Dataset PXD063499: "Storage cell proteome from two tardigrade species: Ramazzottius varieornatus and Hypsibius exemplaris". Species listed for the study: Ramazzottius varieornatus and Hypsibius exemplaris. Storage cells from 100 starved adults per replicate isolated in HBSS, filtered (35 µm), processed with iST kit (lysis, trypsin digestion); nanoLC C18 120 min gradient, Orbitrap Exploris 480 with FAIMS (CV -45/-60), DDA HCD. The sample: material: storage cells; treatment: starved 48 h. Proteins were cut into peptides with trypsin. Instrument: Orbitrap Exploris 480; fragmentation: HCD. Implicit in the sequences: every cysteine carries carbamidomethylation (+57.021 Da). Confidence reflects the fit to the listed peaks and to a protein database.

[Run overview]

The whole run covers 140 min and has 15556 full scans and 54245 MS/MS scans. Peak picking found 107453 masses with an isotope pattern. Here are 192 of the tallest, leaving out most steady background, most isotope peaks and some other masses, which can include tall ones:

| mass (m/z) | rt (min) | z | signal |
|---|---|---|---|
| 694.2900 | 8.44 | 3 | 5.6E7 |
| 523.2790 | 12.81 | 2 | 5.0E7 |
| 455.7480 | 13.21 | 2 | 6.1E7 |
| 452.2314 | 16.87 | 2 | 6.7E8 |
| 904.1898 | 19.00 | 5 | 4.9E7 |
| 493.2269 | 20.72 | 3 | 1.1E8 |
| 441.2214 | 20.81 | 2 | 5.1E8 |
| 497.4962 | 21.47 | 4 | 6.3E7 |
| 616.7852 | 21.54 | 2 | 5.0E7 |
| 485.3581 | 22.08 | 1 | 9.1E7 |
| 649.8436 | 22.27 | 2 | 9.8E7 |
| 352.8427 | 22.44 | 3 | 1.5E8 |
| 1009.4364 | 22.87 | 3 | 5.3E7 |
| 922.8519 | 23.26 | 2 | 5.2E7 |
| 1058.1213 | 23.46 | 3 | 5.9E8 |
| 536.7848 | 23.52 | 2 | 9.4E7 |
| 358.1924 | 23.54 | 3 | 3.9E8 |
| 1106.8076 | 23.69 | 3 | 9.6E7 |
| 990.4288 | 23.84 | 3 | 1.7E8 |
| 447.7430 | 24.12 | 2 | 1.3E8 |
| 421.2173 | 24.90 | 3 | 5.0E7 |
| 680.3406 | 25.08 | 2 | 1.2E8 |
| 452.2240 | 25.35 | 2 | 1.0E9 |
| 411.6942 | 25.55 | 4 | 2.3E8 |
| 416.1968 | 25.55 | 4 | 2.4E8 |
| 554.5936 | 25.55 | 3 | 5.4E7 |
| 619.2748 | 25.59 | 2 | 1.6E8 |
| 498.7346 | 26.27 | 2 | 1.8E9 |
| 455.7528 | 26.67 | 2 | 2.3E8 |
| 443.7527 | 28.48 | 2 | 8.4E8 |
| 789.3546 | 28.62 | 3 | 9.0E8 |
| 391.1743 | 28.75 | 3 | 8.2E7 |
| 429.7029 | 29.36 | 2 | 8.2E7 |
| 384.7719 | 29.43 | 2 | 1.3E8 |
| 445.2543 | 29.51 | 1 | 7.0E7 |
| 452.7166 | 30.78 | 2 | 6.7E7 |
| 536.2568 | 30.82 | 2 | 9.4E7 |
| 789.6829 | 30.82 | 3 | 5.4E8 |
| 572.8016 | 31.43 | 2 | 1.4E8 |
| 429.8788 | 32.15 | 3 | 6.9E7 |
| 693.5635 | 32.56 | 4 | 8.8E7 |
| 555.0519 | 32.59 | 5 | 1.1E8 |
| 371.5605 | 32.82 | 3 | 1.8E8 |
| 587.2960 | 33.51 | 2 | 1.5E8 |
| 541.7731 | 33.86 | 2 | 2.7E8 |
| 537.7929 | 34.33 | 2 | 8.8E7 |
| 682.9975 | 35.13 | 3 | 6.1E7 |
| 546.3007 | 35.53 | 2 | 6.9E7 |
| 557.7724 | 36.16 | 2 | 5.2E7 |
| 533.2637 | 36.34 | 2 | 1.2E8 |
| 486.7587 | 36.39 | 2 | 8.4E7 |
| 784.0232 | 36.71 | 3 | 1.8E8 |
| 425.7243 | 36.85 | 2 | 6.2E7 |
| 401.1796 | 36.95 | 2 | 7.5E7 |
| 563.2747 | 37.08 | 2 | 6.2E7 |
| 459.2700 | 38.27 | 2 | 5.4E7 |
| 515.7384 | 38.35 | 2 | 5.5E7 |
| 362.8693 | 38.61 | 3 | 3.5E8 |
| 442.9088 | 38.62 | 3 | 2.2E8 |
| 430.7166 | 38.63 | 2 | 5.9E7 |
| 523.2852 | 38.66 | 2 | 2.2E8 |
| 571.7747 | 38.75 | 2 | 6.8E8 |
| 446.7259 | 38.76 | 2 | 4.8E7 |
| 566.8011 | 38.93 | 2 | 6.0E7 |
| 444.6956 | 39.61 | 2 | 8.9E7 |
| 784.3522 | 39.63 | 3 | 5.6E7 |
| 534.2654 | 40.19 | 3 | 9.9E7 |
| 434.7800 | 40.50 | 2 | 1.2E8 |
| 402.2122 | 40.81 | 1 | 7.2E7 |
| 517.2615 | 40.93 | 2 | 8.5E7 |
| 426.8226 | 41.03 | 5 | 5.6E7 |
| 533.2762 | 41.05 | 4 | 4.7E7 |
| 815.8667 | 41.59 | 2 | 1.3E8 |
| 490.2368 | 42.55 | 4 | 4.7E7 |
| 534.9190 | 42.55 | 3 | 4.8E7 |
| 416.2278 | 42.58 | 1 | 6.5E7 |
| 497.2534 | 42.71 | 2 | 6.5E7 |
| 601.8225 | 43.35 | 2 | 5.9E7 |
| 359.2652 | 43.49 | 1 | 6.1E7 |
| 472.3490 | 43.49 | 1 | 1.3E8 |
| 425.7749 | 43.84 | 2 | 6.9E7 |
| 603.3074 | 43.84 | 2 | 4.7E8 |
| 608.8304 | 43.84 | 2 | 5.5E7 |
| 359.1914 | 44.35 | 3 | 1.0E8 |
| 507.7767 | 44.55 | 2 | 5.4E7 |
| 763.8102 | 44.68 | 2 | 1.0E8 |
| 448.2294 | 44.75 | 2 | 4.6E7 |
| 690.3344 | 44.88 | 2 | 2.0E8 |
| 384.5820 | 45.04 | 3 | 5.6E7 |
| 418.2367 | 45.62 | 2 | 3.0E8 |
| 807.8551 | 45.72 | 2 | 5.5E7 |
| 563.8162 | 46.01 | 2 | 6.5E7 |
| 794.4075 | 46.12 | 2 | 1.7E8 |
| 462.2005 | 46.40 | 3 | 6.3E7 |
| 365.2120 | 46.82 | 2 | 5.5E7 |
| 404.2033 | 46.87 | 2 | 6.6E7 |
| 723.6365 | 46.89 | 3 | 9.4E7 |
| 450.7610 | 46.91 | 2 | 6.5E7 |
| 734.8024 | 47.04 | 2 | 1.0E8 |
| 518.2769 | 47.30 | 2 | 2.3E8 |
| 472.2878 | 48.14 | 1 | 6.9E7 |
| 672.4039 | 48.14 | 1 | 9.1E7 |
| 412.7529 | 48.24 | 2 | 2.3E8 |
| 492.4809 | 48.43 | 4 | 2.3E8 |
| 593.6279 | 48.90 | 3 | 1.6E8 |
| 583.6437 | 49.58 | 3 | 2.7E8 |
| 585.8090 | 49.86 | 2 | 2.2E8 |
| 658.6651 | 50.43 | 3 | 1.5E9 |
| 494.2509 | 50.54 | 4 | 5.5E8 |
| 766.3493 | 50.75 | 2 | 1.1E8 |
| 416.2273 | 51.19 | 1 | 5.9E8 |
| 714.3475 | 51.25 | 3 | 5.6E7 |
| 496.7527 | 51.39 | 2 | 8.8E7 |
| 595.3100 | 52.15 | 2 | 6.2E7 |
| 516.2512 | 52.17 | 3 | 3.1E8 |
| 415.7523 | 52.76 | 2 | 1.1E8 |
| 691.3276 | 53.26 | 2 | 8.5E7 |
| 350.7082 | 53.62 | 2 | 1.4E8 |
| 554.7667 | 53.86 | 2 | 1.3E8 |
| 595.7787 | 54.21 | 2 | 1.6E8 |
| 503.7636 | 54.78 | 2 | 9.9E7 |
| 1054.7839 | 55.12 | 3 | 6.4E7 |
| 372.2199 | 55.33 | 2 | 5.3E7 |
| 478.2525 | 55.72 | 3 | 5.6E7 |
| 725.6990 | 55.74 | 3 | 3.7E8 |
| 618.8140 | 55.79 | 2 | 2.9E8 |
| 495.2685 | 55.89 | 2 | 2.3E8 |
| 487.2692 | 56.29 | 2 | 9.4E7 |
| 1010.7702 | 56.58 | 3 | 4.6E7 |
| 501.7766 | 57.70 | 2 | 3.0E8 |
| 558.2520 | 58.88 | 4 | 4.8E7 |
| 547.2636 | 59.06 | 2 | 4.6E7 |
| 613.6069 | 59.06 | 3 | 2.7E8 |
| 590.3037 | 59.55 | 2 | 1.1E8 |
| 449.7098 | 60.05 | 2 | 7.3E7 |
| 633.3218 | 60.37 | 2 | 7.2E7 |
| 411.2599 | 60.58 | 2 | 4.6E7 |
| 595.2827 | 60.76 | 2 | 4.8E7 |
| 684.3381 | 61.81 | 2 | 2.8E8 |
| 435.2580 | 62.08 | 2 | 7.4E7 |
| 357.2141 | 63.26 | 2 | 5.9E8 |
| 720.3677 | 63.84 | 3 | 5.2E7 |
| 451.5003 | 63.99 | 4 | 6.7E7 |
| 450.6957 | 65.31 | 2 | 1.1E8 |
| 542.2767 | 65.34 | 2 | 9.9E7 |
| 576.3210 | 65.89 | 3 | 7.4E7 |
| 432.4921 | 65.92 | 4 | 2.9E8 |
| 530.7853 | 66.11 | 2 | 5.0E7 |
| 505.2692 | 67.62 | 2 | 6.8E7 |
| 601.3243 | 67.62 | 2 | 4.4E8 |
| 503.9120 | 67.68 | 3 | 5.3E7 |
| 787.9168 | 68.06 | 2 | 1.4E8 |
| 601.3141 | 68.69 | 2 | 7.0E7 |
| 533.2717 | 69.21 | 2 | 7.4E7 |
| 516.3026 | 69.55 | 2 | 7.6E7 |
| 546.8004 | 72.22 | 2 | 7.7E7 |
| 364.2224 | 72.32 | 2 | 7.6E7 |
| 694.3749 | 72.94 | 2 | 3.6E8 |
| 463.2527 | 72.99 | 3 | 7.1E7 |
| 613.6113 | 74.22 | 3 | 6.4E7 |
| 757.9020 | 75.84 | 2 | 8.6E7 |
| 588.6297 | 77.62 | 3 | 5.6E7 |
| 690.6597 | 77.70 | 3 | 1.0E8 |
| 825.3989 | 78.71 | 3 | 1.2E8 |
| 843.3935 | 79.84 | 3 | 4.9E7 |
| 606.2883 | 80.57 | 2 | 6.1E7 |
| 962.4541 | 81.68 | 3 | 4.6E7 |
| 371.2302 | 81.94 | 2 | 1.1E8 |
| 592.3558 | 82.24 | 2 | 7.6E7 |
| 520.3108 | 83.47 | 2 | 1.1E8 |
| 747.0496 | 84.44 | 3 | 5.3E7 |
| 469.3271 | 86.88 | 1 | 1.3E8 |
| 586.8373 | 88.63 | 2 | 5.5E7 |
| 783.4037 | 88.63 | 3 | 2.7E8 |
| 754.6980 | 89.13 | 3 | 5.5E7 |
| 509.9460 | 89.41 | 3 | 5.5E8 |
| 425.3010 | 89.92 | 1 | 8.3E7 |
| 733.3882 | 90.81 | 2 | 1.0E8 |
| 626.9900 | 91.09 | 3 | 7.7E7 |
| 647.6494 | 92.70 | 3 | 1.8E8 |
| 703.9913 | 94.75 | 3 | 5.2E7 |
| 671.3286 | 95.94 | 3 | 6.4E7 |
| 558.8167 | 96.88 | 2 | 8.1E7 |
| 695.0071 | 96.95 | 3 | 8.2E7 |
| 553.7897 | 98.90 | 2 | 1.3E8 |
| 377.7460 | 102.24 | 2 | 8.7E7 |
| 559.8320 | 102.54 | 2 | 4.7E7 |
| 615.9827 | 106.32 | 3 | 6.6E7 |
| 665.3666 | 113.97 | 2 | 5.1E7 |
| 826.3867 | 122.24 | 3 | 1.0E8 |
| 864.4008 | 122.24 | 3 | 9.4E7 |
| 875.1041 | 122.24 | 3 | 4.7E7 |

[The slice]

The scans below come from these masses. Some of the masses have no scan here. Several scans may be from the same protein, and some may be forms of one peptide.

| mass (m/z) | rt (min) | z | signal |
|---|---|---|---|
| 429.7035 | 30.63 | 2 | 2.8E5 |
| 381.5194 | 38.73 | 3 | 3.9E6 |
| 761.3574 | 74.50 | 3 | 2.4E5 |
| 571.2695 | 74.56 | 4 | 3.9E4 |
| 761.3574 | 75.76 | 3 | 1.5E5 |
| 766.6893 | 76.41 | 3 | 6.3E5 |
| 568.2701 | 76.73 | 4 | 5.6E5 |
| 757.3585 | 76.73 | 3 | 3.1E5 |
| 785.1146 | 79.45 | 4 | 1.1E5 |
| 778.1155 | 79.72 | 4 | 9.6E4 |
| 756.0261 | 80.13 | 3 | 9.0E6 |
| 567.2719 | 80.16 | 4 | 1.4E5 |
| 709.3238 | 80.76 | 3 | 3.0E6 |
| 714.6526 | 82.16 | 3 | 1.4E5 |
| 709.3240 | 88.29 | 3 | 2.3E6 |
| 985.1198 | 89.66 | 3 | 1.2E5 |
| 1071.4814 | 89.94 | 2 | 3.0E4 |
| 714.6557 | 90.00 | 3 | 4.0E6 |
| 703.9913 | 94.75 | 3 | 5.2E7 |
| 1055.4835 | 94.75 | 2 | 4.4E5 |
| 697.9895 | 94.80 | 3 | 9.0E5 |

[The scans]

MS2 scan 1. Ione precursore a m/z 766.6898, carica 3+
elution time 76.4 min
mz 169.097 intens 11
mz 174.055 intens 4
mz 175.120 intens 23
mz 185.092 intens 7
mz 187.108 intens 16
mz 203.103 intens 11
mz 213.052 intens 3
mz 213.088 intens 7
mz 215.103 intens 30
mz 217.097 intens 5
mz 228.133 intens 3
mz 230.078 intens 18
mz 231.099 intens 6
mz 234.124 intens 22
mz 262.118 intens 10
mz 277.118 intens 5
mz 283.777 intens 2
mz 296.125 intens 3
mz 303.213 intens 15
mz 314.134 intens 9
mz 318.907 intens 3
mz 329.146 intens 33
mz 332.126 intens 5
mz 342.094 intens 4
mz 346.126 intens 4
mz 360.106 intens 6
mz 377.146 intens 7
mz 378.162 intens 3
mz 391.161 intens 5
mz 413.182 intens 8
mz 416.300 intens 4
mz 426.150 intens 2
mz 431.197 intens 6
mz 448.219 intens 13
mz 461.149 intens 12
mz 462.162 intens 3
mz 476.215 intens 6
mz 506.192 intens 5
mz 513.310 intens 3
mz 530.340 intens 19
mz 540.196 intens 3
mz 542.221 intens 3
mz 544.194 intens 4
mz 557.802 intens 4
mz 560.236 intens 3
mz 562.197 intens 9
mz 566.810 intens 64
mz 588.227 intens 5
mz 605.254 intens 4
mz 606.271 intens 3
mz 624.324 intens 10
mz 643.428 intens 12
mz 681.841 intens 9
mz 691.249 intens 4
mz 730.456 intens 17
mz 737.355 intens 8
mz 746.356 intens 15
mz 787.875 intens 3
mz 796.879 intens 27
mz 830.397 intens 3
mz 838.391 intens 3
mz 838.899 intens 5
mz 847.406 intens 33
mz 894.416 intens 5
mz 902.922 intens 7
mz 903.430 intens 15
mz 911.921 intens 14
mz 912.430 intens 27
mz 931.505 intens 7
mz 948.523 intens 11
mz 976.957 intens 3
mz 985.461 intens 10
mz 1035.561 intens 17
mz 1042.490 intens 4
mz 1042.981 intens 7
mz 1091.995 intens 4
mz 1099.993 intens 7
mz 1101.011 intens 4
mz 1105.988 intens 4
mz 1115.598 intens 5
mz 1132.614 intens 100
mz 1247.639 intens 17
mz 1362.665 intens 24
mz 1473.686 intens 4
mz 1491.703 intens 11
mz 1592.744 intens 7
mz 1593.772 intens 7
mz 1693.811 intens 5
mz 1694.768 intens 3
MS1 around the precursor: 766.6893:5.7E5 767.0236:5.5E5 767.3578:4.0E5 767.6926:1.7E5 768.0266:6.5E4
Proposed peptide: VDNFETTEDDPSW[Dioxidation]SINIKR
Est. probability: 90%
From: Vitellogenin (RvY_01073-1, A0A1D1UL42)
What each peak is: y1 = 175.120, y2 = 303.213, y3 = 416.300, y4 = 530.340, y5 = 643.428, y6 = 730.456, y7 = 948.523, y8 = 1035.561, y9 = 1132.614, y9^2 = 566.810, y10 = 1247.639, y10^2 = 624.324, y11 = 1362.665, y11^2 = 681.841, y12 = 1491.703, y12^2 = 746.356, y13 = 1592.744, y13^2 = 796.879, y14 = 1693.811, y14^2 = 847.406, y15^2 = 911.921, y16^2 = 985.461, y17^2 = 1042.490, y18^2 = 1099.993, b2 = 215.103, b3 = 329.146, b4 = 476.215, b5 = 605.254, y4-NH3 = 513.310, y7-NH3 = 931.505, y9-NH3 = 1115.598, y9-H2O^2 = 557.802, y12-H2O = 1473.686, y12-H2O^2 = 737.355, y13-H2O^2 = 787.875, y14-H2O^2 = 838.391, y14-NH3^2 = 838.899, y15-H2O^2 = 902.922, y16-NH3^2 = 976.957, b5-NH3 = 588.227, a2 = 187.108, a4 = 448.219, internal PS = 185.092, internal TT = 203.103, internal DP = 213.088, internal IN = 228.133, internal DN = 230.078, internal ET = 231.099, internal NF-CO = 234.124, internal NF = 262.118, internal FE = 277.118, internal EDD-H2O = 342.094, internal TED = 346.126, internal EDD = 360.106, internal DNF = 377.146, internal NFE = 391.161, internal TEDD = 461.149, internal DNFE = 506.192, y15^2 iso1 = 912.430

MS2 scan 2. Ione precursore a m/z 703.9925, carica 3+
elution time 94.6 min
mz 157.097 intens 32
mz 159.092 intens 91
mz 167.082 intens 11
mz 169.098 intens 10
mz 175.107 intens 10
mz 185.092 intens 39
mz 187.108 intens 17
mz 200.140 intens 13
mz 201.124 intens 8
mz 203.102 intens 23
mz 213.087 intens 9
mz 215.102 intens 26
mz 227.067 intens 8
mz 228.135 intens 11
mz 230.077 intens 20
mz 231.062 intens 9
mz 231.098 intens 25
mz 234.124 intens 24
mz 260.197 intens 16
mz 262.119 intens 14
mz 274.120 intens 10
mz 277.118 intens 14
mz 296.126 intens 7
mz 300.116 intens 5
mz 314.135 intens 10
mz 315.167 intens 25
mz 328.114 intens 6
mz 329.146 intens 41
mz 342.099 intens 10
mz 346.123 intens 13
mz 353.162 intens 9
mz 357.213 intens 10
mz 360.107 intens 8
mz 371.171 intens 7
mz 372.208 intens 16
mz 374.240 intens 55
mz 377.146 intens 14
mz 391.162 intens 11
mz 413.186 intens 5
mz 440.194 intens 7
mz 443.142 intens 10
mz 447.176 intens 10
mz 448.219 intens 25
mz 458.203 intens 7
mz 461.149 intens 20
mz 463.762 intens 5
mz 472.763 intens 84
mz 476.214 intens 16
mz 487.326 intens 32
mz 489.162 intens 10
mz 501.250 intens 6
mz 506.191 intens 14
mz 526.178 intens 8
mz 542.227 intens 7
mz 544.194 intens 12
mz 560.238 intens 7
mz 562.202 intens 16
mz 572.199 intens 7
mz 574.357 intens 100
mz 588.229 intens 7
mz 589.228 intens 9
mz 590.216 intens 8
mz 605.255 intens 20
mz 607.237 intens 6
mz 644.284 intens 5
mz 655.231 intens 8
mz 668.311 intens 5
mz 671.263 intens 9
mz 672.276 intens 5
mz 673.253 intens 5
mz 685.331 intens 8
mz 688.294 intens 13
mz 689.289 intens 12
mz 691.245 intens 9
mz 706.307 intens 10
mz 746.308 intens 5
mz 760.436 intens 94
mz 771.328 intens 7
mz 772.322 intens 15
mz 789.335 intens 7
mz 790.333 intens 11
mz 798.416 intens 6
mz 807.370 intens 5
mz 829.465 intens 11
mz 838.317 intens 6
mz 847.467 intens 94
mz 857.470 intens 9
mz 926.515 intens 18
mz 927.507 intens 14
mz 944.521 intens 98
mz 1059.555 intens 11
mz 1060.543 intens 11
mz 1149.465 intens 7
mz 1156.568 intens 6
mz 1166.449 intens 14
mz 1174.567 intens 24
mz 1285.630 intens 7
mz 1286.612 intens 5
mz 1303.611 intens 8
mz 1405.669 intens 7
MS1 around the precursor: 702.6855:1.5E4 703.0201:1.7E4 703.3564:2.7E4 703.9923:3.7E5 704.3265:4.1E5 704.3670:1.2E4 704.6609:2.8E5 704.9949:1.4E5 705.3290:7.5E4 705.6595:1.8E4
Relative to scan 1, this peptide measures about 188.09 Da lighter. The peaks in common include scan 1's b2, b3, b4 and b5. Shifted by that mass, divided by the ion's charge: that scan's y7 to 760.436 (y6 here), y8 to 847.467 (y7 here), y9 to 944.521 (y8 here), y9^2 to 472.763 (y8^2 here), y10 to 1059.555 (y9 here).
Proposed peptide: VDNFETTEDDPSWSINIK
Est. probability: 99%
From: Vitellogenin (RvY_01073-1, A0A1D1UL42)
What each peak is: y2 = 260.197, y3 = 374.240, y4 = 487.326, y5 = 574.357, y6 = 760.436, y7 = 847.467, y8 = 944.521, y8^2 = 472.763, y9 = 1059.555, y10 = 1174.567, y11 = 1303.611, b2 = 215.102, b3 = 329.146, b4 = 476.214, b5 = 605.255, b6 = 706.307, b10 = 1166.449, y3-NH3 = 357.213, y6-NH3^2 = 372.208, y8-H2O = 926.515, y8-H2O^2 = 463.762, y10-H2O = 1156.568, b4-H2O = 458.203, b5-NH3 = 588.229, b6-H2O = 688.294, b7-H2O = 789.335, a2 = 187.108, a4 = 448.219, internal PS-CO = 157.097, internal PS-H2O = 167.082, internal TT-CO = 175.107, internal PS = 185.092, internal IN-CO = 200.140, internal SI = 201.124, internal TT = 203.102, internal DP = 213.087, internal IN = 228.135, internal DN = 230.077, internal DD = 231.062, internal ET = 231.098, internal NF-CO = 234.124, internal NF = 262.119, internal SW = 274.120, internal FE = 277.118, internal SIN = 315.167, internal DDP = 328.114, internal TED = 346.123, internal PSW-H2O = 353.162, internal PSW = 371.171, internal DNF = 377.146, internal NFE = 391.162, internal TTED = 447.176, internal TEDD = 461.149, internal DNFE = 506.191, internal PSWSIN = 685.331, imm W = 159.092

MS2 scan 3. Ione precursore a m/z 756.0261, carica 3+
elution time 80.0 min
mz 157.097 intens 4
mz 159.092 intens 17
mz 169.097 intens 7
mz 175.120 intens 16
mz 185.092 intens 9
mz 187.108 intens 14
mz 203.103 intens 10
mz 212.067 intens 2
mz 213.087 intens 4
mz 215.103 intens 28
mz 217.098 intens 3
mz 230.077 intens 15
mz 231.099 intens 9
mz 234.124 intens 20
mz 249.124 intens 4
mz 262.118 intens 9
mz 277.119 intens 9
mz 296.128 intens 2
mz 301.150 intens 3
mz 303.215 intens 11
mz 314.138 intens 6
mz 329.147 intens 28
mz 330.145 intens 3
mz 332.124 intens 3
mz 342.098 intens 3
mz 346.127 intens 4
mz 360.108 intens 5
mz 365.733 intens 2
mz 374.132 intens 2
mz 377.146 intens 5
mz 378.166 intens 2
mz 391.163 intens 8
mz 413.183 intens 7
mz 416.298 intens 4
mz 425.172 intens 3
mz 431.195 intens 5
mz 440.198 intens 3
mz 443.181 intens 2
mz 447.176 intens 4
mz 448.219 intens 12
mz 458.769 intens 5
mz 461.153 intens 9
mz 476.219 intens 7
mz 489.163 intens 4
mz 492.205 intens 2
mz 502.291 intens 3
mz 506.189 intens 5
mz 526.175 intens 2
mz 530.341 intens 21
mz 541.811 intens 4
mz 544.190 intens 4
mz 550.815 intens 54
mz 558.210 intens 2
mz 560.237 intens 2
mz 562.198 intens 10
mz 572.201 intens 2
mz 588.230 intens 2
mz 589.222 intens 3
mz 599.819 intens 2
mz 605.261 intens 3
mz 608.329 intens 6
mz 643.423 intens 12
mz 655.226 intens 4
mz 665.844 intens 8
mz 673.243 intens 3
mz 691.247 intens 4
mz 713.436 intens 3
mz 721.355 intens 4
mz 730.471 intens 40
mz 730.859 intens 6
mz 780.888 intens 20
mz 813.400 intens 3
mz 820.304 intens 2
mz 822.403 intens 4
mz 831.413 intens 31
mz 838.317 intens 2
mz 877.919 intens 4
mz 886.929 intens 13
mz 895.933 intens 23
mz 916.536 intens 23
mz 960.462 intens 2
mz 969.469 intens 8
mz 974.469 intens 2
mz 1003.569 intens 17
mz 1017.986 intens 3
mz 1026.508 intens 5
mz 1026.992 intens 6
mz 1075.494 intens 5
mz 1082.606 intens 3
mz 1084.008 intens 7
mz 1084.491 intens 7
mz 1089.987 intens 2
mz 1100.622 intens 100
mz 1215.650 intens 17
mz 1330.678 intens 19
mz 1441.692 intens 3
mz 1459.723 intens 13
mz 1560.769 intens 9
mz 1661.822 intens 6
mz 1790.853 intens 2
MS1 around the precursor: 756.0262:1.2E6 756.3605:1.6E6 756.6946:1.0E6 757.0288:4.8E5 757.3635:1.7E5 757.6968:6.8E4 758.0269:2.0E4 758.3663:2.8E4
Against scan 1, this peptide measures about 31.99 Da lighter. Recurring here: scan 1's b3, b4, b5, y1, y2, y3, y4 and y5. Shifted by that mass, divided by the ion's charge: scan 1's y7 to 916.536, y8 to 1003.569, y9 to 1100.622, y9^2 to 550.815, y10 to 1215.650.
Proposed peptide: VDNFETTEDDPSWSINIKR
Est. probability: 99%
From: Vitellogenin (RvY_01073-1, A0A1D1UL42)
What each peak is: y1 = 175.120, y2 = 303.215, y3 = 416.298, y4 = 530.341, y5 = 643.423, y6^2 = 365.733, y7 = 916.536, y7^2 = 458.769, y8 = 1003.569, y8^2 = 502.291, y9 = 1100.622, y9^2 = 550.815, y10 = 1215.650, y10^2 = 608.329, y11 = 1330.678, y11^2 = 665.844, y12 = 1459.723, y13 = 1560.769, y13^2 = 780.888, y14 = 1661.822, y14^2 = 831.413, y15 = 1790.853, y15^2 = 895.933, y16^2 = 969.469, y18^2 = 1084.008, b2 = 215.103, b3 = 329.147, b4 = 476.219, b5 = 605.261, y6-NH3 = 713.436, y9-H2O = 1082.606, y9-H2O^2 = 541.811, y10-NH3^2 = 599.819, y12-H2O^2 = 721.355, y14-H2O^2 = 822.403, y15-H2O^2 = 886.929, y16-H2O^2 = 960.462, y17-NH3^2 = 1017.986, y18-NH3^2 = 1075.494, b5-NH3 = 588.230, a2 = 187.108, a3 = 301.150, a4 = 448.219, internal PS-CO = 157.097, internal PS = 185.092, internal TT = 203.103, internal DP = 213.087, internal DN = 230.077, internal ET = 231.099, internal NF-CO = 234.124, internal FE-CO = 249.124, internal NF = 262.118, internal FE = 277.119, internal TED = 346.127, internal EDD = 360.108, internal DNF = 377.146, internal FET = 378.166, internal NFE = 391.163, internal TTED = 447.176, internal TEDD = 461.153, internal DNFE = 506.189, imm W = 159.092

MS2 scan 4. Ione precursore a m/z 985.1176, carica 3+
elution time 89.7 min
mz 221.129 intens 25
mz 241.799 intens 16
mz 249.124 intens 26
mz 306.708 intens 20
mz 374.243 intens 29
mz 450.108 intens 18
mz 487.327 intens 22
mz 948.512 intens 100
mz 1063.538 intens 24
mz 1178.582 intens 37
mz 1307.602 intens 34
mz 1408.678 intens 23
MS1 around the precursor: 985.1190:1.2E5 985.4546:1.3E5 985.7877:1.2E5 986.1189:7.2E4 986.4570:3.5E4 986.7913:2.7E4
Proposed peptide: FTYENGKVDNFETTEDDPSW[Trp->Kynurenin]SINIK
Est. probability: 35%
From: Vitellogenin (RvY_01073-1, A0A1D1UL42), if the peptide is right
What each peak is: y3 = 374.243, y4 = 487.327, y8 = 948.512, y9 = 1063.538, y10 = 1178.582, y11 = 1307.602, y12 = 1408.678, b2 = 249.124, a2 = 221.129

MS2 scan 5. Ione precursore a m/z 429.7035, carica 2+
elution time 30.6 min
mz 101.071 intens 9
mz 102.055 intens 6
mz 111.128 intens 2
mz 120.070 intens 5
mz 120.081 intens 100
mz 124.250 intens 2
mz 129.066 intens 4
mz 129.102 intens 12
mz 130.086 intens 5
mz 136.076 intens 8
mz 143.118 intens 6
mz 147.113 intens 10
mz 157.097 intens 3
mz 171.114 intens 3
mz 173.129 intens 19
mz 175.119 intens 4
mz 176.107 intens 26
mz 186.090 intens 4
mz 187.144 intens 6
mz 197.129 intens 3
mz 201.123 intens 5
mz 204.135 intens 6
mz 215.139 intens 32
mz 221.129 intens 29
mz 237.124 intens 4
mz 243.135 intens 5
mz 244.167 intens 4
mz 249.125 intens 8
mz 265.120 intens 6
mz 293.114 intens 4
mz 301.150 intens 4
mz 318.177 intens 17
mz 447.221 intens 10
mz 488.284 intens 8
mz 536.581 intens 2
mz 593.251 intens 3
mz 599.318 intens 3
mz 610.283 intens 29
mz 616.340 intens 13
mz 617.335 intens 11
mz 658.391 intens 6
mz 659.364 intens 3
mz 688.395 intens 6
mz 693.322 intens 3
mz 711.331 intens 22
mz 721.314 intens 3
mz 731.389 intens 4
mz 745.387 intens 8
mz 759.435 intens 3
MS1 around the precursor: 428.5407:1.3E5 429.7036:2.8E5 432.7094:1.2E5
Proposed peptide: FTYENGK
Est. probability: 99%
From: Vitellogenin (RvY_01073-1, A0A1D1UL42)
What each peak is: y1 = 147.113, y2 = 204.135, y3 = 318.177, y4 = 447.221, y5 = 610.283, y6 = 711.331, b2 = 249.125, y1-H2O = 129.102, y1-NH3 = 130.086, y3-NH3 = 301.150, y5-NH3 = 593.251, y6-H2O = 693.322, a2 = 221.129, internal TY-CO = 237.124, internal TY = 265.120, internal YE = 293.114, imm E = 102.055, imm F = 120.081, imm Y = 136.076

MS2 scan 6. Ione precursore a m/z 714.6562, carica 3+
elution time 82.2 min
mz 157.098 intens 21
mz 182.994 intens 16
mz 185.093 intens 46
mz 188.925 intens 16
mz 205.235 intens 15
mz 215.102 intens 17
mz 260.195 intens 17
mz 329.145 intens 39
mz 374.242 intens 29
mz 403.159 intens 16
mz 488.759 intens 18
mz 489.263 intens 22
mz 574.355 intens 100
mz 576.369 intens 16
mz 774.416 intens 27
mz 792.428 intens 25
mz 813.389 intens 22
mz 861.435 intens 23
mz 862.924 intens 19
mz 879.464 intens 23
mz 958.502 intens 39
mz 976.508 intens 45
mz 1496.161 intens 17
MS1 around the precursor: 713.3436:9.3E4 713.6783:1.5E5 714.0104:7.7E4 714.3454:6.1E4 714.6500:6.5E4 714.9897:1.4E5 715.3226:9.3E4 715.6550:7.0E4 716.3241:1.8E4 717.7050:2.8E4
Proposed peptide: VDNFETTEDDPSW[Dioxidation]SINIK
Est. probability: 40%
From: Vitellogenin (RvY_01073-1, A0A1D1UL42), if the peptide is right
What each peak is: y2 = 260.195, y3 = 374.242, y5 = 574.355, y6 = 792.428, y7 = 879.464, y8 = 976.508, y8^2 = 488.759, b2 = 215.102, b3 = 329.145, y6-H2O = 774.416, y8-H2O = 958.502, internal PS-CO = 157.098, internal PS = 185.093, internal PSW[Dioxidation] = 403.159, y8^2 iso1 = 489.263

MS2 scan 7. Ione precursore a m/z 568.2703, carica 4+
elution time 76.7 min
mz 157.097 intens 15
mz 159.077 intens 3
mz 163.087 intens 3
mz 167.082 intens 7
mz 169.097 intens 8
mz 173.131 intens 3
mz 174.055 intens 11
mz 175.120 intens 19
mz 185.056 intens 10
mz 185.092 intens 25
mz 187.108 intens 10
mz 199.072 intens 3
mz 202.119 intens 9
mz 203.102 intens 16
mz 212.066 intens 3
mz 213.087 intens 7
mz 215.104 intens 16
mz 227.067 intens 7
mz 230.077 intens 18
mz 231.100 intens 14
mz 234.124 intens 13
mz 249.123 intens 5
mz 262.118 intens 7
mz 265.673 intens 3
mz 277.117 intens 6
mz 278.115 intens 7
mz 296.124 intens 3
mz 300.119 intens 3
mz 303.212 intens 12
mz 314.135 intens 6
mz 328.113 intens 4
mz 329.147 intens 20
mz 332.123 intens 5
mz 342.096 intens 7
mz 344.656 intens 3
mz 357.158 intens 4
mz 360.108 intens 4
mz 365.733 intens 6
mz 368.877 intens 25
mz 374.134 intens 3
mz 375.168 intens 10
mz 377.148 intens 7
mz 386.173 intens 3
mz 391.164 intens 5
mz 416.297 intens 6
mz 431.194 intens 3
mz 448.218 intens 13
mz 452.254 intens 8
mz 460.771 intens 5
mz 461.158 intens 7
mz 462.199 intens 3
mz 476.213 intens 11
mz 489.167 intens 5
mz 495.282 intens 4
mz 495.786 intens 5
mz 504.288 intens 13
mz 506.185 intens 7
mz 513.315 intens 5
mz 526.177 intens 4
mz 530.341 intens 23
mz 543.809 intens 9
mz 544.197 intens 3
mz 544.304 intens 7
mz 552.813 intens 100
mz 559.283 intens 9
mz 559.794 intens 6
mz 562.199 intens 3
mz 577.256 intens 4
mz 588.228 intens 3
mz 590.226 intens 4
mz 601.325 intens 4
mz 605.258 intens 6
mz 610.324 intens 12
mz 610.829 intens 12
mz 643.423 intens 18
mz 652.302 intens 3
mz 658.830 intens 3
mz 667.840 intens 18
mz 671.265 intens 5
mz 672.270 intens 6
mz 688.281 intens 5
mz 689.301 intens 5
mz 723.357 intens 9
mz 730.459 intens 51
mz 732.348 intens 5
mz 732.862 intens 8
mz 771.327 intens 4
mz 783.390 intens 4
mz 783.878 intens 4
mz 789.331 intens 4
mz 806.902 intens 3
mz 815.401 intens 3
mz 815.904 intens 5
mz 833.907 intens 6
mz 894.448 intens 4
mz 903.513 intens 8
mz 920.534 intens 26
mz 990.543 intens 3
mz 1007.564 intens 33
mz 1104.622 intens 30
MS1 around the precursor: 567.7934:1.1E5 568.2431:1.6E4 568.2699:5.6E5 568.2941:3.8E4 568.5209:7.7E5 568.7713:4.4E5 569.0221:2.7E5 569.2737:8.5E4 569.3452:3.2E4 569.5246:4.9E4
Against scan 3, this peptide measures about 4.00 Da heavier. Recurring here: that scan's b4, b5, y1, y2, y3, y4, y5 and y6^2. Moved by the same mass, divided by the ion's charge: scan 3's y7 to 920.534, y7^2 to 460.771, y8 to 1007.564, y8^2 to 504.288, y9 to 1104.622.
Proposed peptide: VDNFETTEDDPSW[Trp->Kynurenin]SINIKR
Est. probability: 90%
From: Vitellogenin (RvY_01073-1, A0A1D1UL42)
What each peak is: y1 = 175.120, y2 = 303.212, y3 = 416.297, y4 = 530.341, y4^2 = 265.673, y5 = 643.423, y6 = 730.459, y6^2 = 365.733, y7 = 920.534, y7^2 = 460.771, y8 = 1007.564, y8^2 = 504.288, y9 = 1104.622, y9^2 = 552.813, y9^3 = 368.877, y10^2 = 610.324, y11^2 = 667.840, b2 = 215.104, b3 = 329.147, b4 = 476.213, b5 = 605.258, y4-NH3 = 513.315, y7-NH3 = 903.513, y7-NH3^2 = 452.254, y8-NH3 = 990.543, y8-H2O^2 = 495.282, y9-H2O^2 = 543.809, y9-NH3^2 = 544.304, y10-H2O^2 = 601.325, y11-H2O^2 = 658.830, y12-H2O^2 = 723.357, b5-NH3 = 588.228, a2 = 187.108, a4 = 448.218, internal PS-CO = 157.097, internal PS-H2O = 167.082, internal PS = 185.092, internal TT = 203.102, internal DP = 213.087, internal DN = 230.077, internal ET = 231.100, internal NF-CO = 234.124, internal FE-CO = 249.123, internal NF = 262.118, internal FE = 277.117, internal SW[Trp->Kynurenin] = 278.115, internal DPS = 300.119, internal DDP = 328.113, internal PSW[Trp->Kynurenin]-H2O = 357.158, internal PSW[Trp->Kynurenin] = 375.168, internal DNF = 377.148, internal NFE = 391.164, internal PSW[Trp->Kynurenin]S = 462.199, internal DNFE = 506.185, y10^2 iso1 = 610.829

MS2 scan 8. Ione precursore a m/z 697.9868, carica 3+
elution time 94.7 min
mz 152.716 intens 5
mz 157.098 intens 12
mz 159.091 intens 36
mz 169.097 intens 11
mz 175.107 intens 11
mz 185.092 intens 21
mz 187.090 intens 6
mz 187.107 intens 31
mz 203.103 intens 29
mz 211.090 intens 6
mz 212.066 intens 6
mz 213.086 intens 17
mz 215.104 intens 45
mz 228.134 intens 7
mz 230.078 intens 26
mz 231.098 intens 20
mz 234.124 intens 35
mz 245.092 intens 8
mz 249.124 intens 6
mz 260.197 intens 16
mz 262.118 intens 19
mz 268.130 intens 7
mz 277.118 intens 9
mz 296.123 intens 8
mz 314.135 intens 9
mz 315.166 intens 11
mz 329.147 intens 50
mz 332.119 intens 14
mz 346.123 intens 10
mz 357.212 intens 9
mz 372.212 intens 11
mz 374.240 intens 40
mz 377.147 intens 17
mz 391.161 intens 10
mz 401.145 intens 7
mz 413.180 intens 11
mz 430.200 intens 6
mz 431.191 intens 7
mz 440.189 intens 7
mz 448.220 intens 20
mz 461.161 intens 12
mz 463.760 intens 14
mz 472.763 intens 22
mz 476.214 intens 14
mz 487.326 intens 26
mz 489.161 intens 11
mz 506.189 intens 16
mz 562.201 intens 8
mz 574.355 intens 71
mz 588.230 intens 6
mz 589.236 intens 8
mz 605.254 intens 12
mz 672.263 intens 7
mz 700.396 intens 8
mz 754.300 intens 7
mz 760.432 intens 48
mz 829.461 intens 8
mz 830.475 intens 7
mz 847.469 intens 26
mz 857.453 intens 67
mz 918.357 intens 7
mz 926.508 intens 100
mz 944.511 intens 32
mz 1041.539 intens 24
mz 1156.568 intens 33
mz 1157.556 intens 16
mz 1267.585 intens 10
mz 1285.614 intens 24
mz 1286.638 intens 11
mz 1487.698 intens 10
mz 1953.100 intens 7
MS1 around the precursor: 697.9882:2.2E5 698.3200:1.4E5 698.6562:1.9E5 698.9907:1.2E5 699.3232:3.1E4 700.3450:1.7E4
Proposed peptide: no peptide assigned

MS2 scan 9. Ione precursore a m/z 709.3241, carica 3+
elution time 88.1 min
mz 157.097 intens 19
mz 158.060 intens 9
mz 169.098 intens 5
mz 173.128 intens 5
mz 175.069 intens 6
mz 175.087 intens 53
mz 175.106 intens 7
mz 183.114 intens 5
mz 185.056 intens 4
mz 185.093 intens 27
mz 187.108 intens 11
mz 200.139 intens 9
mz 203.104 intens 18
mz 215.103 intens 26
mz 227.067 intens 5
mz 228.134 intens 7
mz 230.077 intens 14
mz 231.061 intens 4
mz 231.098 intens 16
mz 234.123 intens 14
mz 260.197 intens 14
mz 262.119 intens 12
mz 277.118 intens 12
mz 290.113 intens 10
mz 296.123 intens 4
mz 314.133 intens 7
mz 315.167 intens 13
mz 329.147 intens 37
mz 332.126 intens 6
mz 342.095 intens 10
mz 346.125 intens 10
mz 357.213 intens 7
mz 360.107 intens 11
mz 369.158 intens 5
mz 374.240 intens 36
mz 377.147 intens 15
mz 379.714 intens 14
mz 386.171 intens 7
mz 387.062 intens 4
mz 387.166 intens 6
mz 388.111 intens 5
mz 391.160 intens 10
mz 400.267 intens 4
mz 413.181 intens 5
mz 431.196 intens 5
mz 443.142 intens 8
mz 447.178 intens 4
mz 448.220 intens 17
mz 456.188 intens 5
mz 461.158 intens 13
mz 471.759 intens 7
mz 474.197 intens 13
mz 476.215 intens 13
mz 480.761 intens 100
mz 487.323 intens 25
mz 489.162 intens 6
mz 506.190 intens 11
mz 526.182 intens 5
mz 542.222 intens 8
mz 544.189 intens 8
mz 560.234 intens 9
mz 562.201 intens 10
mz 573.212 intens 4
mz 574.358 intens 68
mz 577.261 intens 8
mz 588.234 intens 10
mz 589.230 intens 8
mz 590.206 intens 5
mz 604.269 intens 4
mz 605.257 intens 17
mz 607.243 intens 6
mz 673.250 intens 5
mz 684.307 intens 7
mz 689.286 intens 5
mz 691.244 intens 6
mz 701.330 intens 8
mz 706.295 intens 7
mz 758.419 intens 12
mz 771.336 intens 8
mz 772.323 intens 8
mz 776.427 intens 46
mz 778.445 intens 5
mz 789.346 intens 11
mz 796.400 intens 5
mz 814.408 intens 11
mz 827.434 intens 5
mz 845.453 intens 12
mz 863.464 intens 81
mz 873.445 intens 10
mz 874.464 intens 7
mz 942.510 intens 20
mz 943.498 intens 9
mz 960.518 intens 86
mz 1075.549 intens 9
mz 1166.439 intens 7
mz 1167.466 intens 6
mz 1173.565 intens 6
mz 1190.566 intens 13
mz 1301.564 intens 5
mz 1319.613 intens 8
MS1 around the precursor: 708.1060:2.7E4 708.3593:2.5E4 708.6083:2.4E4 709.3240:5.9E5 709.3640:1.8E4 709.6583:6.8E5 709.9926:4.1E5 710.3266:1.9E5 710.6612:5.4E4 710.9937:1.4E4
Against scan 2, the neutral mass is about 15.99 Da heavier. The peaks in common include that scan's b4, b5, b6, b10, y2, y3, y4 and y5. Moved by the same mass, divided by the ion's charge: that scan's y6 to 776.427, y7 to 863.464, y8 to 960.518, y8^2 to 480.761, y9 to 1075.549.
Proposed peptide: VDNFETTEDDPSW[Oxidation]SINIK
Est. probability: 90%
From: Vitellogenin (RvY_01073-1, A0A1D1UL42)
What each peak is: y2 = 260.197, y3 = 374.240, y4 = 487.323, y5 = 574.358, y6 = 776.427, y7 = 863.464, y8 = 960.518, y8^2 = 480.761, y9 = 1075.549, y10 = 1190.566, y11 = 1319.613, b2 = 215.103, b3 = 329.147, b4 = 476.215, b5 = 605.257, b6 = 706.295, b10 = 1166.439, y3-NH3 = 357.213, y6-H2O = 758.419, y6-H2O^2 = 379.714, y7-H2O = 845.453, y8-H2O = 942.510, y8-NH3 = 943.498, y8-H2O^2 = 471.759, b5-NH3 = 588.234, b6-NH3 = 689.286, b7-H2O = 789.346, a2 = 187.108, a4 = 448.220, a5 = 577.261, internal PS-CO = 157.097, internal TT-CO = 175.106, internal PS = 185.093, internal IN-CO = 200.139, internal TT = 203.104, internal IN = 228.134, internal DN = 230.077, internal DD = 231.061, internal ET = 231.098, internal NF-CO = 234.123, internal NF = 262.119, internal FE = 277.118, internal SW[Oxidation] = 290.113, internal SIN = 315.167, internal TED = 346.125, internal PSW[Oxidation]-H2O = 369.158, internal DNF = 377.147, internal PSW[Oxidation] = 387.166, internal NFE = 391.160, internal PSW[Oxidation]S = 474.197, internal DNFE = 506.190, internal PSW[Oxidation]SIN = 701.330

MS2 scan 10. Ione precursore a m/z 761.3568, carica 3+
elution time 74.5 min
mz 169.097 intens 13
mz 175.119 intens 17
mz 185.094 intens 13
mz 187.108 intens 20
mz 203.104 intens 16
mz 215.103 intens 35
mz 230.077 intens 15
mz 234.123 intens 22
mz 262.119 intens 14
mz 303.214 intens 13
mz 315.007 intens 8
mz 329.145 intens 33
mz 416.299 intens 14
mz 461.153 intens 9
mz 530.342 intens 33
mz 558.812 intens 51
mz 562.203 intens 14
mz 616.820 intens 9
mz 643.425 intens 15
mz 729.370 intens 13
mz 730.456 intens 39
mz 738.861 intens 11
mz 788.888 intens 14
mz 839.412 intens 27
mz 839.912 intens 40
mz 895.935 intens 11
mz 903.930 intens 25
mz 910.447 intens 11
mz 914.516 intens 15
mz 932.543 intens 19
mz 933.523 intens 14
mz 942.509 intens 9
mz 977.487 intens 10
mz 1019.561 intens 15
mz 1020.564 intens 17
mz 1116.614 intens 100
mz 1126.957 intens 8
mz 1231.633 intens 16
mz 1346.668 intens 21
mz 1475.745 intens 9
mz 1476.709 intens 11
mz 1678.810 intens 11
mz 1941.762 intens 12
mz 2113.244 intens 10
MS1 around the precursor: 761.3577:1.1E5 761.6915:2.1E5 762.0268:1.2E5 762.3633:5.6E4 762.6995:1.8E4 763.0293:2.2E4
Relative to scan 3, the neutral mass is about 15.99 Da heavier. The peaks in common include that scan's b2, b3, y1, y2, y3, y4 and y5. Shifted by that mass, divided by the ion's charge: scan 3's y7 to 932.543, y8 to 1019.561, y9 to 1116.614, y9^2 to 558.812, y10 to 1231.633.
Proposed peptide: VDNFETTEDDPSW[Oxidation]SINIKR
Est. probability: 90%
From: Vitellogenin (RvY_01073-1, A0A1D1UL42)
What each peak is: y1 = 175.119, y2 = 303.214, y3 = 416.299, y4 = 530.342, y5 = 643.425, y6 = 730.456, y7 = 932.543, y8 = 1019.561, y9 = 1116.614, y9^2 = 558.812, y10 = 1231.633, y11 = 1346.668, y13^2 = 788.888, y14^2 = 839.412, y15^2 = 903.930, b2 = 215.103, b3 = 329.145, y7-H2O = 914.516, a2 = 187.108, internal PS = 185.094, internal TT = 203.104, internal DN = 230.077, internal NF-CO = 234.123, internal NF = 262.119, internal TEDD = 461.153, y14^2 iso1 = 839.912, y8 iso1 = 1020.564

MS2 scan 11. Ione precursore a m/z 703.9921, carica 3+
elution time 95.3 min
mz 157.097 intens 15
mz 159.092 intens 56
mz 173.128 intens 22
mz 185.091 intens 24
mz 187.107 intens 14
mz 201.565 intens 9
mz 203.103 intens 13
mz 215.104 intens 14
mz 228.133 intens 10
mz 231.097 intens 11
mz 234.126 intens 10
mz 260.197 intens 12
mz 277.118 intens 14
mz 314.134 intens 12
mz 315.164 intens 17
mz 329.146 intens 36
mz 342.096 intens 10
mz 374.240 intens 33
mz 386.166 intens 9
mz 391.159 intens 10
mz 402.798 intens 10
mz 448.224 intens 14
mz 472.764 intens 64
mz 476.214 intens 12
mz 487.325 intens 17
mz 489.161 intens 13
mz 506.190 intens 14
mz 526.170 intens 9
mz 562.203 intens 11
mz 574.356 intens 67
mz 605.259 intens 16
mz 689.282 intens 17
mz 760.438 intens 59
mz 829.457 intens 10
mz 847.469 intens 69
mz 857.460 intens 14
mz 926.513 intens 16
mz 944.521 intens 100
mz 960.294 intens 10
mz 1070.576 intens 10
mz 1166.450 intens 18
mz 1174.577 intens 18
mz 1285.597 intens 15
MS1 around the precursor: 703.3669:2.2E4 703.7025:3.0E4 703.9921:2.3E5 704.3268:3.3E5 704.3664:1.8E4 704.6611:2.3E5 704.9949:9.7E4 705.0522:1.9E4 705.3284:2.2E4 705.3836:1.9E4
Same precursor as scan 2. Shared peaks include scan 2's y3, y4, y5, y6, y7, y8, y8^2 and y10.
Proposed peptide: VDNFETTEDDPSWSINIK
Est. probability: 99%
From: Vitellogenin (RvY_01073-1, A0A1D1UL42)
What each peak is: y2 = 260.197, y3 = 374.240, y4 = 487.325, y5 = 574.356, y6 = 760.438, y7 = 847.469, y8 = 944.521, y8^2 = 472.764, y10 = 1174.577, b2 = 215.104, b3 = 329.146, b4 = 476.214, b5 = 605.259, b10 = 1166.450, y7-H2O = 829.457, y8-H2O = 926.513, y11-H2O = 1285.597, b6-NH3 = 689.282, a2 = 187.107, internal PS-CO = 157.097, internal PS = 185.091, internal TT = 203.103, internal IN = 228.133, internal ET = 231.097, internal FE = 277.118, internal SIN = 315.164, internal NFE = 391.159, internal DNFE = 506.190, imm W = 159.092

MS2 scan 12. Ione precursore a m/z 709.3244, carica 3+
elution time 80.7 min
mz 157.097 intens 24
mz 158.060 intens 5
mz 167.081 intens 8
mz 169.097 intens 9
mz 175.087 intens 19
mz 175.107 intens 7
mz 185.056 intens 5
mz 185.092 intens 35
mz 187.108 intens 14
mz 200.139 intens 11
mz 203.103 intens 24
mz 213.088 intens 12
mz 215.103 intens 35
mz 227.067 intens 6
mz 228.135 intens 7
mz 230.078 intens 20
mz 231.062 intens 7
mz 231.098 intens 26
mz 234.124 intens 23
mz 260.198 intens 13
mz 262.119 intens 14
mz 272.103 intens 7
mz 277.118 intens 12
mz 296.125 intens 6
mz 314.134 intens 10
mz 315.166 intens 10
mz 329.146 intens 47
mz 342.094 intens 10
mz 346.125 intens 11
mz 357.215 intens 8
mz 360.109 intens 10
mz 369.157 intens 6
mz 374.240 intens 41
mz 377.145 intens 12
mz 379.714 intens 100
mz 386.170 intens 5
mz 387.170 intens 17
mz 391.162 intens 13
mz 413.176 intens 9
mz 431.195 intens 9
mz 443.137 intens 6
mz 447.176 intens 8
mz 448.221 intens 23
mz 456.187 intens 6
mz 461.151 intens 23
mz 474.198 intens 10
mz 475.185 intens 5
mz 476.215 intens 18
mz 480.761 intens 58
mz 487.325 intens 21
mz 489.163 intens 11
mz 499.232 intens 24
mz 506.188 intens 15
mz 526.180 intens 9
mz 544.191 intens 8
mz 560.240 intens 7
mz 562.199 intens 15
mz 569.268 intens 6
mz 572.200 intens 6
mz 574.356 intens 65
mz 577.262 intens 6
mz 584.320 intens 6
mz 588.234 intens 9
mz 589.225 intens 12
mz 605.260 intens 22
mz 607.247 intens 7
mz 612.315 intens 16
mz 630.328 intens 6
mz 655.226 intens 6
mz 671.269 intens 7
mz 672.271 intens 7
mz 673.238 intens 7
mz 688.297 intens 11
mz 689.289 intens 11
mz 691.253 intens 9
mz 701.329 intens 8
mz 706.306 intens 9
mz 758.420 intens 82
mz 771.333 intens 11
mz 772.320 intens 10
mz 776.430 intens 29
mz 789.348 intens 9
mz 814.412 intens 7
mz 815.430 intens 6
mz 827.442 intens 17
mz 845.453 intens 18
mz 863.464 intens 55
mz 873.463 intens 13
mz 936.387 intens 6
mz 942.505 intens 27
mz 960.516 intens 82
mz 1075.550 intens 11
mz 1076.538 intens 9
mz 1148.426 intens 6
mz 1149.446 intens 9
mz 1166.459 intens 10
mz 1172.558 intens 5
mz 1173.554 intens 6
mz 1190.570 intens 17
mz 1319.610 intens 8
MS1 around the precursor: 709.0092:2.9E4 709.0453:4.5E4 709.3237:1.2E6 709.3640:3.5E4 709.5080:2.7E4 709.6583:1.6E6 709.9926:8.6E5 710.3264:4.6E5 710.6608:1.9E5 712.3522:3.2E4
Same precursor as scan 9, but 7 min earlier. Shared peaks include scan 9's y5, y6, y7, y8, y8^2, y9, y10 and y11.
Proposed peptide: VDNFETTEDDPSW[Oxidation]SINIK
Est. probability: 90%
From: Vitellogenin (RvY_01073-1, A0A1D1UL42)
What each peak is: y2 = 260.198, y3 = 374.240, y4 = 487.325, y5 = 574.356, y6 = 776.430, y7 = 863.464, y8 = 960.516, y8^2 = 480.761, y9 = 1075.550, y10 = 1190.570, y11 = 1319.610, b2 = 215.103, b3 = 329.146, b4 = 476.215, b5 = 605.260, b6 = 706.306, b8 = 936.387, b10 = 1166.459, y3-NH3 = 357.215, y6-H2O = 758.420, y6-H2O^2 = 379.714, y7-H2O = 845.453, y8-H2O = 942.505, y10-H2O = 1172.558, y10-NH3 = 1173.554, b5-NH3 = 588.234, b6-H2O = 688.297, b7-H2O = 789.348, a2 = 187.108, a4 = 448.221, a5 = 577.262, internal PS-CO = 157.097, internal PS-H2O = 167.081, internal TT-CO = 175.107, internal PS = 185.092, internal IN-CO = 200.139, internal TT = 203.103, internal DP = 213.088, internal IN = 228.135, internal DN = 230.078, internal DD = 231.062, internal ET = 231.098, internal NF-CO = 234.124, internal NF = 262.119, internal FE = 277.118, internal SIN = 315.166, internal TED = 346.125, internal DNF = 377.145, internal NFE = 391.162, internal TTED = 447.176, internal TEDD = 461.151, internal PSW[Oxidation]S = 474.198, internal DNFE = 506.188, internal PSW[Oxidation]SIN = 701.329

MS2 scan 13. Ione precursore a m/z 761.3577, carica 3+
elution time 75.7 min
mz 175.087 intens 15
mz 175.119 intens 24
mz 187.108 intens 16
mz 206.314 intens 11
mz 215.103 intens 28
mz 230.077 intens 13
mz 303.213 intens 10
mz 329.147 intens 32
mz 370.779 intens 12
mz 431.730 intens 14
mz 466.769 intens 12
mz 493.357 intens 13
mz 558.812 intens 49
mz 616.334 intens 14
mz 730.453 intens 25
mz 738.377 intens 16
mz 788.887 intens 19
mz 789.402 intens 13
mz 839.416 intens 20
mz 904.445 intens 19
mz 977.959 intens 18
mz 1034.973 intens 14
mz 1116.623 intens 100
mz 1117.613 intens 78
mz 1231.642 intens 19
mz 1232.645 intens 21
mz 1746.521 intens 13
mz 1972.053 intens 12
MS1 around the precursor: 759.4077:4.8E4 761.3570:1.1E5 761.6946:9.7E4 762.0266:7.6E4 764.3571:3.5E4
The same precursor as scan 10. The peaks in common include that scan's y1, y2, y6, y9, y9^2, y10, y13^2 and y14^2.
Proposed peptide: VDNFETTEDDPSW[Oxidation]SINIKR
Est. probability: 70%
From: Vitellogenin (RvY_01073-1, A0A1D1UL42), if the peptide is right
What each peak is: y1 = 175.119, y2 = 303.213, y6 = 730.453, y7^2 = 466.769, y9 = 1116.623, y9^2 = 558.812, y10 = 1231.642, y10^2 = 616.334, y13^2 = 788.887, y14^2 = 839.416, b2 = 215.103, b3 = 329.147, a2 = 187.108, internal DN = 230.077, y10 iso1 = 1232.645

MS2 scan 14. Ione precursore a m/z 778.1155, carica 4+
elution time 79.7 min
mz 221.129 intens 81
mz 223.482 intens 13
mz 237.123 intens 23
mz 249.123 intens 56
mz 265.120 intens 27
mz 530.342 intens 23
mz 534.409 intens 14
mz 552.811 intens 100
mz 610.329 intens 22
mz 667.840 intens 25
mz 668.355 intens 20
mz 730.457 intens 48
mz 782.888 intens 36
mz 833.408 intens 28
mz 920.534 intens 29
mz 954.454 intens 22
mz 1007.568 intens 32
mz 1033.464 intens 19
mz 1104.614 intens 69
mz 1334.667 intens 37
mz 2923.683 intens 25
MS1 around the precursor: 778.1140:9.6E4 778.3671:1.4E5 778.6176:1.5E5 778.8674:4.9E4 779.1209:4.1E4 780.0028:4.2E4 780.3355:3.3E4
Proposed peptide: FTYENGKVDNFETTEDDPSW[Trp->Kynurenin]SINIKR
Est. probability: 40%
From: Vitellogenin (RvY_01073-1, A0A1D1UL42), if the peptide is right
What each peak is: y4 = 530.342, y6 = 730.457, y7 = 920.534, y8 = 1007.568, y9 = 1104.614, y9^2 = 552.811, y10^2 = 610.329, y11 = 1334.667, y11^2 = 667.840, y13^2 = 782.888, y14^2 = 833.408, y24^3 = 954.454, b2 = 249.123, a2 = 221.129, internal TY-CO = 237.123, internal TY = 265.120

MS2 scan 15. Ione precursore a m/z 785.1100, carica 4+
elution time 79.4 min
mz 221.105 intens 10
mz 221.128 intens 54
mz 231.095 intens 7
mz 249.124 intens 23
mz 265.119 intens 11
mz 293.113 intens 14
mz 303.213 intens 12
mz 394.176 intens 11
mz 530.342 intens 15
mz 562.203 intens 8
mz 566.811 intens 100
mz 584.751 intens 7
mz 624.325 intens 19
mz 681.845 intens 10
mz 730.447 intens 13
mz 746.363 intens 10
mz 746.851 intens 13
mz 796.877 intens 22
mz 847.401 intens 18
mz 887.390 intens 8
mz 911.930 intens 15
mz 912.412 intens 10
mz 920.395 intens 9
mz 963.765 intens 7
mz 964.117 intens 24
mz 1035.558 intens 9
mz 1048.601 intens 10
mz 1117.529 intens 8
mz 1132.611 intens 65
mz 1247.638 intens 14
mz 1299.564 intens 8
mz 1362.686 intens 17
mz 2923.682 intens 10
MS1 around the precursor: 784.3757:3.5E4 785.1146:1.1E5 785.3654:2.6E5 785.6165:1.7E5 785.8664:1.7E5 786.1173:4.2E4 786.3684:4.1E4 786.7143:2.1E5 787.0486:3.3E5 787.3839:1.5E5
Proposed peptide: FTYENGKVDNFETTEDDPSW[Dioxidation]SINIKR
Est. probability: 40%
From: Vitellogenin (RvY_01073-1, A0A1D1UL42), if the peptide is right
What each peak is: y2 = 303.213, y4 = 530.342, y6 = 730.447, y8 = 1035.558, y9 = 1132.611, y9^2 = 566.811, y10 = 1247.638, y10^2 = 624.325, y11 = 1362.686, y11^2 = 681.845, y12^2 = 746.363, y13^2 = 796.877, y14^2 = 847.401, y15^2 = 911.930, y24^3 = 963.765, b2 = 249.124, b3-H2O = 394.176, a2 = 221.128, internal TY = 265.119, internal YE = 293.113

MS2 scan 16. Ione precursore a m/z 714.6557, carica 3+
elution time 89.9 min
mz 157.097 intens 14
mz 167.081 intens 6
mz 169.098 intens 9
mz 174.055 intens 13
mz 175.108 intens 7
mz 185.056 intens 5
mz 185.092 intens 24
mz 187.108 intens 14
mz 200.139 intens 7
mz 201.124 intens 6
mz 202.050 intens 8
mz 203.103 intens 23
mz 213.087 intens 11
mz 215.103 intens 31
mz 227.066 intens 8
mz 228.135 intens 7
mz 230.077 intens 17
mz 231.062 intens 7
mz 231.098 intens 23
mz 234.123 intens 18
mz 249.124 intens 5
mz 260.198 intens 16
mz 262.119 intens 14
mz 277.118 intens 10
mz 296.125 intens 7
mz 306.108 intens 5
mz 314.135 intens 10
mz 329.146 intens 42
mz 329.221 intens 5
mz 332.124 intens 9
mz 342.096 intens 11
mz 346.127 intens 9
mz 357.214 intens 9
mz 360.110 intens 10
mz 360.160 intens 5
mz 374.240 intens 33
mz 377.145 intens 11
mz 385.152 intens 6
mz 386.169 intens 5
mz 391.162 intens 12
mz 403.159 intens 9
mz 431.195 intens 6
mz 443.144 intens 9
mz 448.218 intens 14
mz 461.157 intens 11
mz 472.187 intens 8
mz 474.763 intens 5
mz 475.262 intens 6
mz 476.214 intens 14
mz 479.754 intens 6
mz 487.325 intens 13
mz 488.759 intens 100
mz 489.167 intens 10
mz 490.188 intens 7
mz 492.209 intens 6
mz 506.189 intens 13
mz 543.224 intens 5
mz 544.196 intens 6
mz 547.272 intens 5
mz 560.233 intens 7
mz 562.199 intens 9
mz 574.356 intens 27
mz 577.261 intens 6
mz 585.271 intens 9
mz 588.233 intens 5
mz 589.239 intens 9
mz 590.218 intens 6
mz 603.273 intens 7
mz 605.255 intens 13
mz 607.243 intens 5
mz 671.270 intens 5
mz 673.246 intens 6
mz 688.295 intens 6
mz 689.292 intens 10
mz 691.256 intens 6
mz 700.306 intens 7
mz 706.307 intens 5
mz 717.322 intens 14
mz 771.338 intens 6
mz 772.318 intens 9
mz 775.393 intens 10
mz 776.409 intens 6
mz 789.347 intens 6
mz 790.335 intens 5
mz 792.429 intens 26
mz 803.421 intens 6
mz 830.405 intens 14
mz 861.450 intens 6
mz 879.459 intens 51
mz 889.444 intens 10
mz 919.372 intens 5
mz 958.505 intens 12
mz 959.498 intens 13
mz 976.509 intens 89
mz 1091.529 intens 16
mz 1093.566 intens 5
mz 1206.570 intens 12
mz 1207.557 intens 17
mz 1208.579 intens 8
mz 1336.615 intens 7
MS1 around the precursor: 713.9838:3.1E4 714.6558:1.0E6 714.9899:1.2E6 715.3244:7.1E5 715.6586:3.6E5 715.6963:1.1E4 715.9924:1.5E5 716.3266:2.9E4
Relative to scan 2, the neutral mass is about 31.99 Da heavier. Recurring here: that scan's b3, b4, b5, b6, y2, y3, y4 and y5. Shifted by that mass, divided by the ion's charge: scan 2's y6 to 792.429, y7 to 879.459, y8 to 976.509, y8^2 to 488.759, y9 to 1091.529.
Proposed peptide: VDNFETTEDDPSW[Dioxidation]SINIK
Est. probability: 90%
From: Vitellogenin (RvY_01073-1, A0A1D1UL42)
What each peak is: y2 = 260.198, y3 = 374.240, y4 = 487.325, y5 = 574.356, y6 = 792.429, y7 = 879.459, y8 = 976.509, y8^2 = 488.759, y9 = 1091.529, y10 = 1206.570, b2 = 215.103, b3 = 329.146, b4 = 476.214, b5 = 605.255, b6 = 706.307, y3-NH3 = 357.214, y6-NH3 = 775.393, y7-H2O = 861.450, y8-H2O = 958.505, y8-H2O^2 = 479.754, b5-NH3 = 588.233, b6-H2O = 688.295, b7-H2O = 789.347, b8-NH3 = 919.372, a2 = 187.108, a4 = 448.218, a5 = 577.261, internal PS-CO = 157.097, internal PS-H2O = 167.081, internal TT-CO = 175.108, internal PS = 185.092, internal IN-CO = 200.139, internal SI = 201.124, internal TT = 203.103, internal DP = 213.087, internal IN = 228.135, internal DN = 230.077, internal DD = 231.062, internal ET = 231.098, internal NF-CO = 234.123, internal FE-CO = 249.124, internal NF = 262.119, internal FE = 277.118, internal SW[Dioxidation] = 306.108, internal TED = 346.127, internal DNF = 377.145, internal PSW[Dioxidation]-H2O = 385.152, internal NFE = 391.162, internal PSW[Dioxidation] = 403.159, internal NFET = 492.209, internal DNFE = 506.189, internal PSW[Dioxidation]SIN = 717.322

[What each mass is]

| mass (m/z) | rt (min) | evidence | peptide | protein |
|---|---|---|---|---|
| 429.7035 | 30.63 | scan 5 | FTYENGK | Vitellogenin (A0A1D1UL42) |
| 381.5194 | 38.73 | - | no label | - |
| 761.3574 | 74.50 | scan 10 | VDNFETTEDDPSW[Oxidation]SINIKR | Vitellogenin (A0A1D1UL42) |
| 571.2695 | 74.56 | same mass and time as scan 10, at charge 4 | VDNFETTEDDPSW[Oxidation]SINIKR | Vitellogenin (A0A1D1UL42) |
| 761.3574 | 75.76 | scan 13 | VDNFETTEDDPSW[Oxidation]SINIKR (uncertain) | Vitellogenin (A0A1D1UL42), if the peptide is right |
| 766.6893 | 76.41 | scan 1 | VDNFETTEDDPSW[Dioxidation]SINIKR | Vitellogenin (A0A1D1UL42) |
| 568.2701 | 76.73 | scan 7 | VDNFETTEDDPSW[Trp->Kynurenin]SINIKR | Vitellogenin (A0A1D1UL42) |
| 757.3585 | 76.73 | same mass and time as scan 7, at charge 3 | VDNFETTEDDPSW[Trp->Kynurenin]SINIKR | Vitellogenin (A0A1D1UL42) |
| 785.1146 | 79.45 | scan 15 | FTYENGKVDNFETTEDDPSW[Dioxidation]SINIKR (only a guess) | Vitellogenin (A0A1D1UL42), if the peptide is right |
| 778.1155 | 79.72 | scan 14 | FTYENGKVDNFETTEDDPSW[Trp->Kynurenin]SINIKR (only a guess) | Vitellogenin (A0A1D1UL42), if the peptide is right |
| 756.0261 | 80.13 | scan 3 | VDNFETTEDDPSWSINIKR | Vitellogenin (A0A1D1UL42) |
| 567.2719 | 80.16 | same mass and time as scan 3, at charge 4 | VDNFETTEDDPSWSINIKR | Vitellogenin (A0A1D1UL42) |
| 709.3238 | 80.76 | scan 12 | VDNFETTEDDPSW[Oxidation]SINIK | Vitellogenin (A0A1D1UL42) |
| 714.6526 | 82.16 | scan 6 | VDNFETTEDDPSW[Dioxidation]SINIK (only a guess) | Vitellogenin (A0A1D1UL42), if the peptide is right |
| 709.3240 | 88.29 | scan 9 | VDNFETTEDDPSW[Oxidation]SINIK | Vitellogenin (A0A1D1UL42) |
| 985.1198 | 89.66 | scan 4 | FTYENGKVDNFETTEDDPSW[Trp->Kynurenin]SINIK (only a guess) | Vitellogenin (A0A1D1UL42), if the peptide is right |
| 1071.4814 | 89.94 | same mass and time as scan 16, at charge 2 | VDNFETTEDDPSW[Dioxidation]SINIK | Vitellogenin (A0A1D1UL42) |
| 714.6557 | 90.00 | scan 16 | VDNFETTEDDPSW[Dioxidation]SINIK | Vitellogenin (A0A1D1UL42) |
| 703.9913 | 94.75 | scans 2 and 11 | VDNFETTEDDPSWSINIK | Vitellogenin (A0A1D1UL42) |
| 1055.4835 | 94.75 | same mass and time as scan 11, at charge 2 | VDNFETTEDDPSWSINIK | Vitellogenin (A0A1D1UL42) |
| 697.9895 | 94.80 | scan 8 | no label | - |

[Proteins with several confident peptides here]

- Scans 1, 2, 3, 5, 7, 9, 10, 11, 12 and 16: 3 peptides of Vitellogenin (RvY_01073-1, A0A1D1UL42). These scans cover residues 143-168 of its 1785 residues. Scans 4, 6, 13, 14 and 15 may belong here too.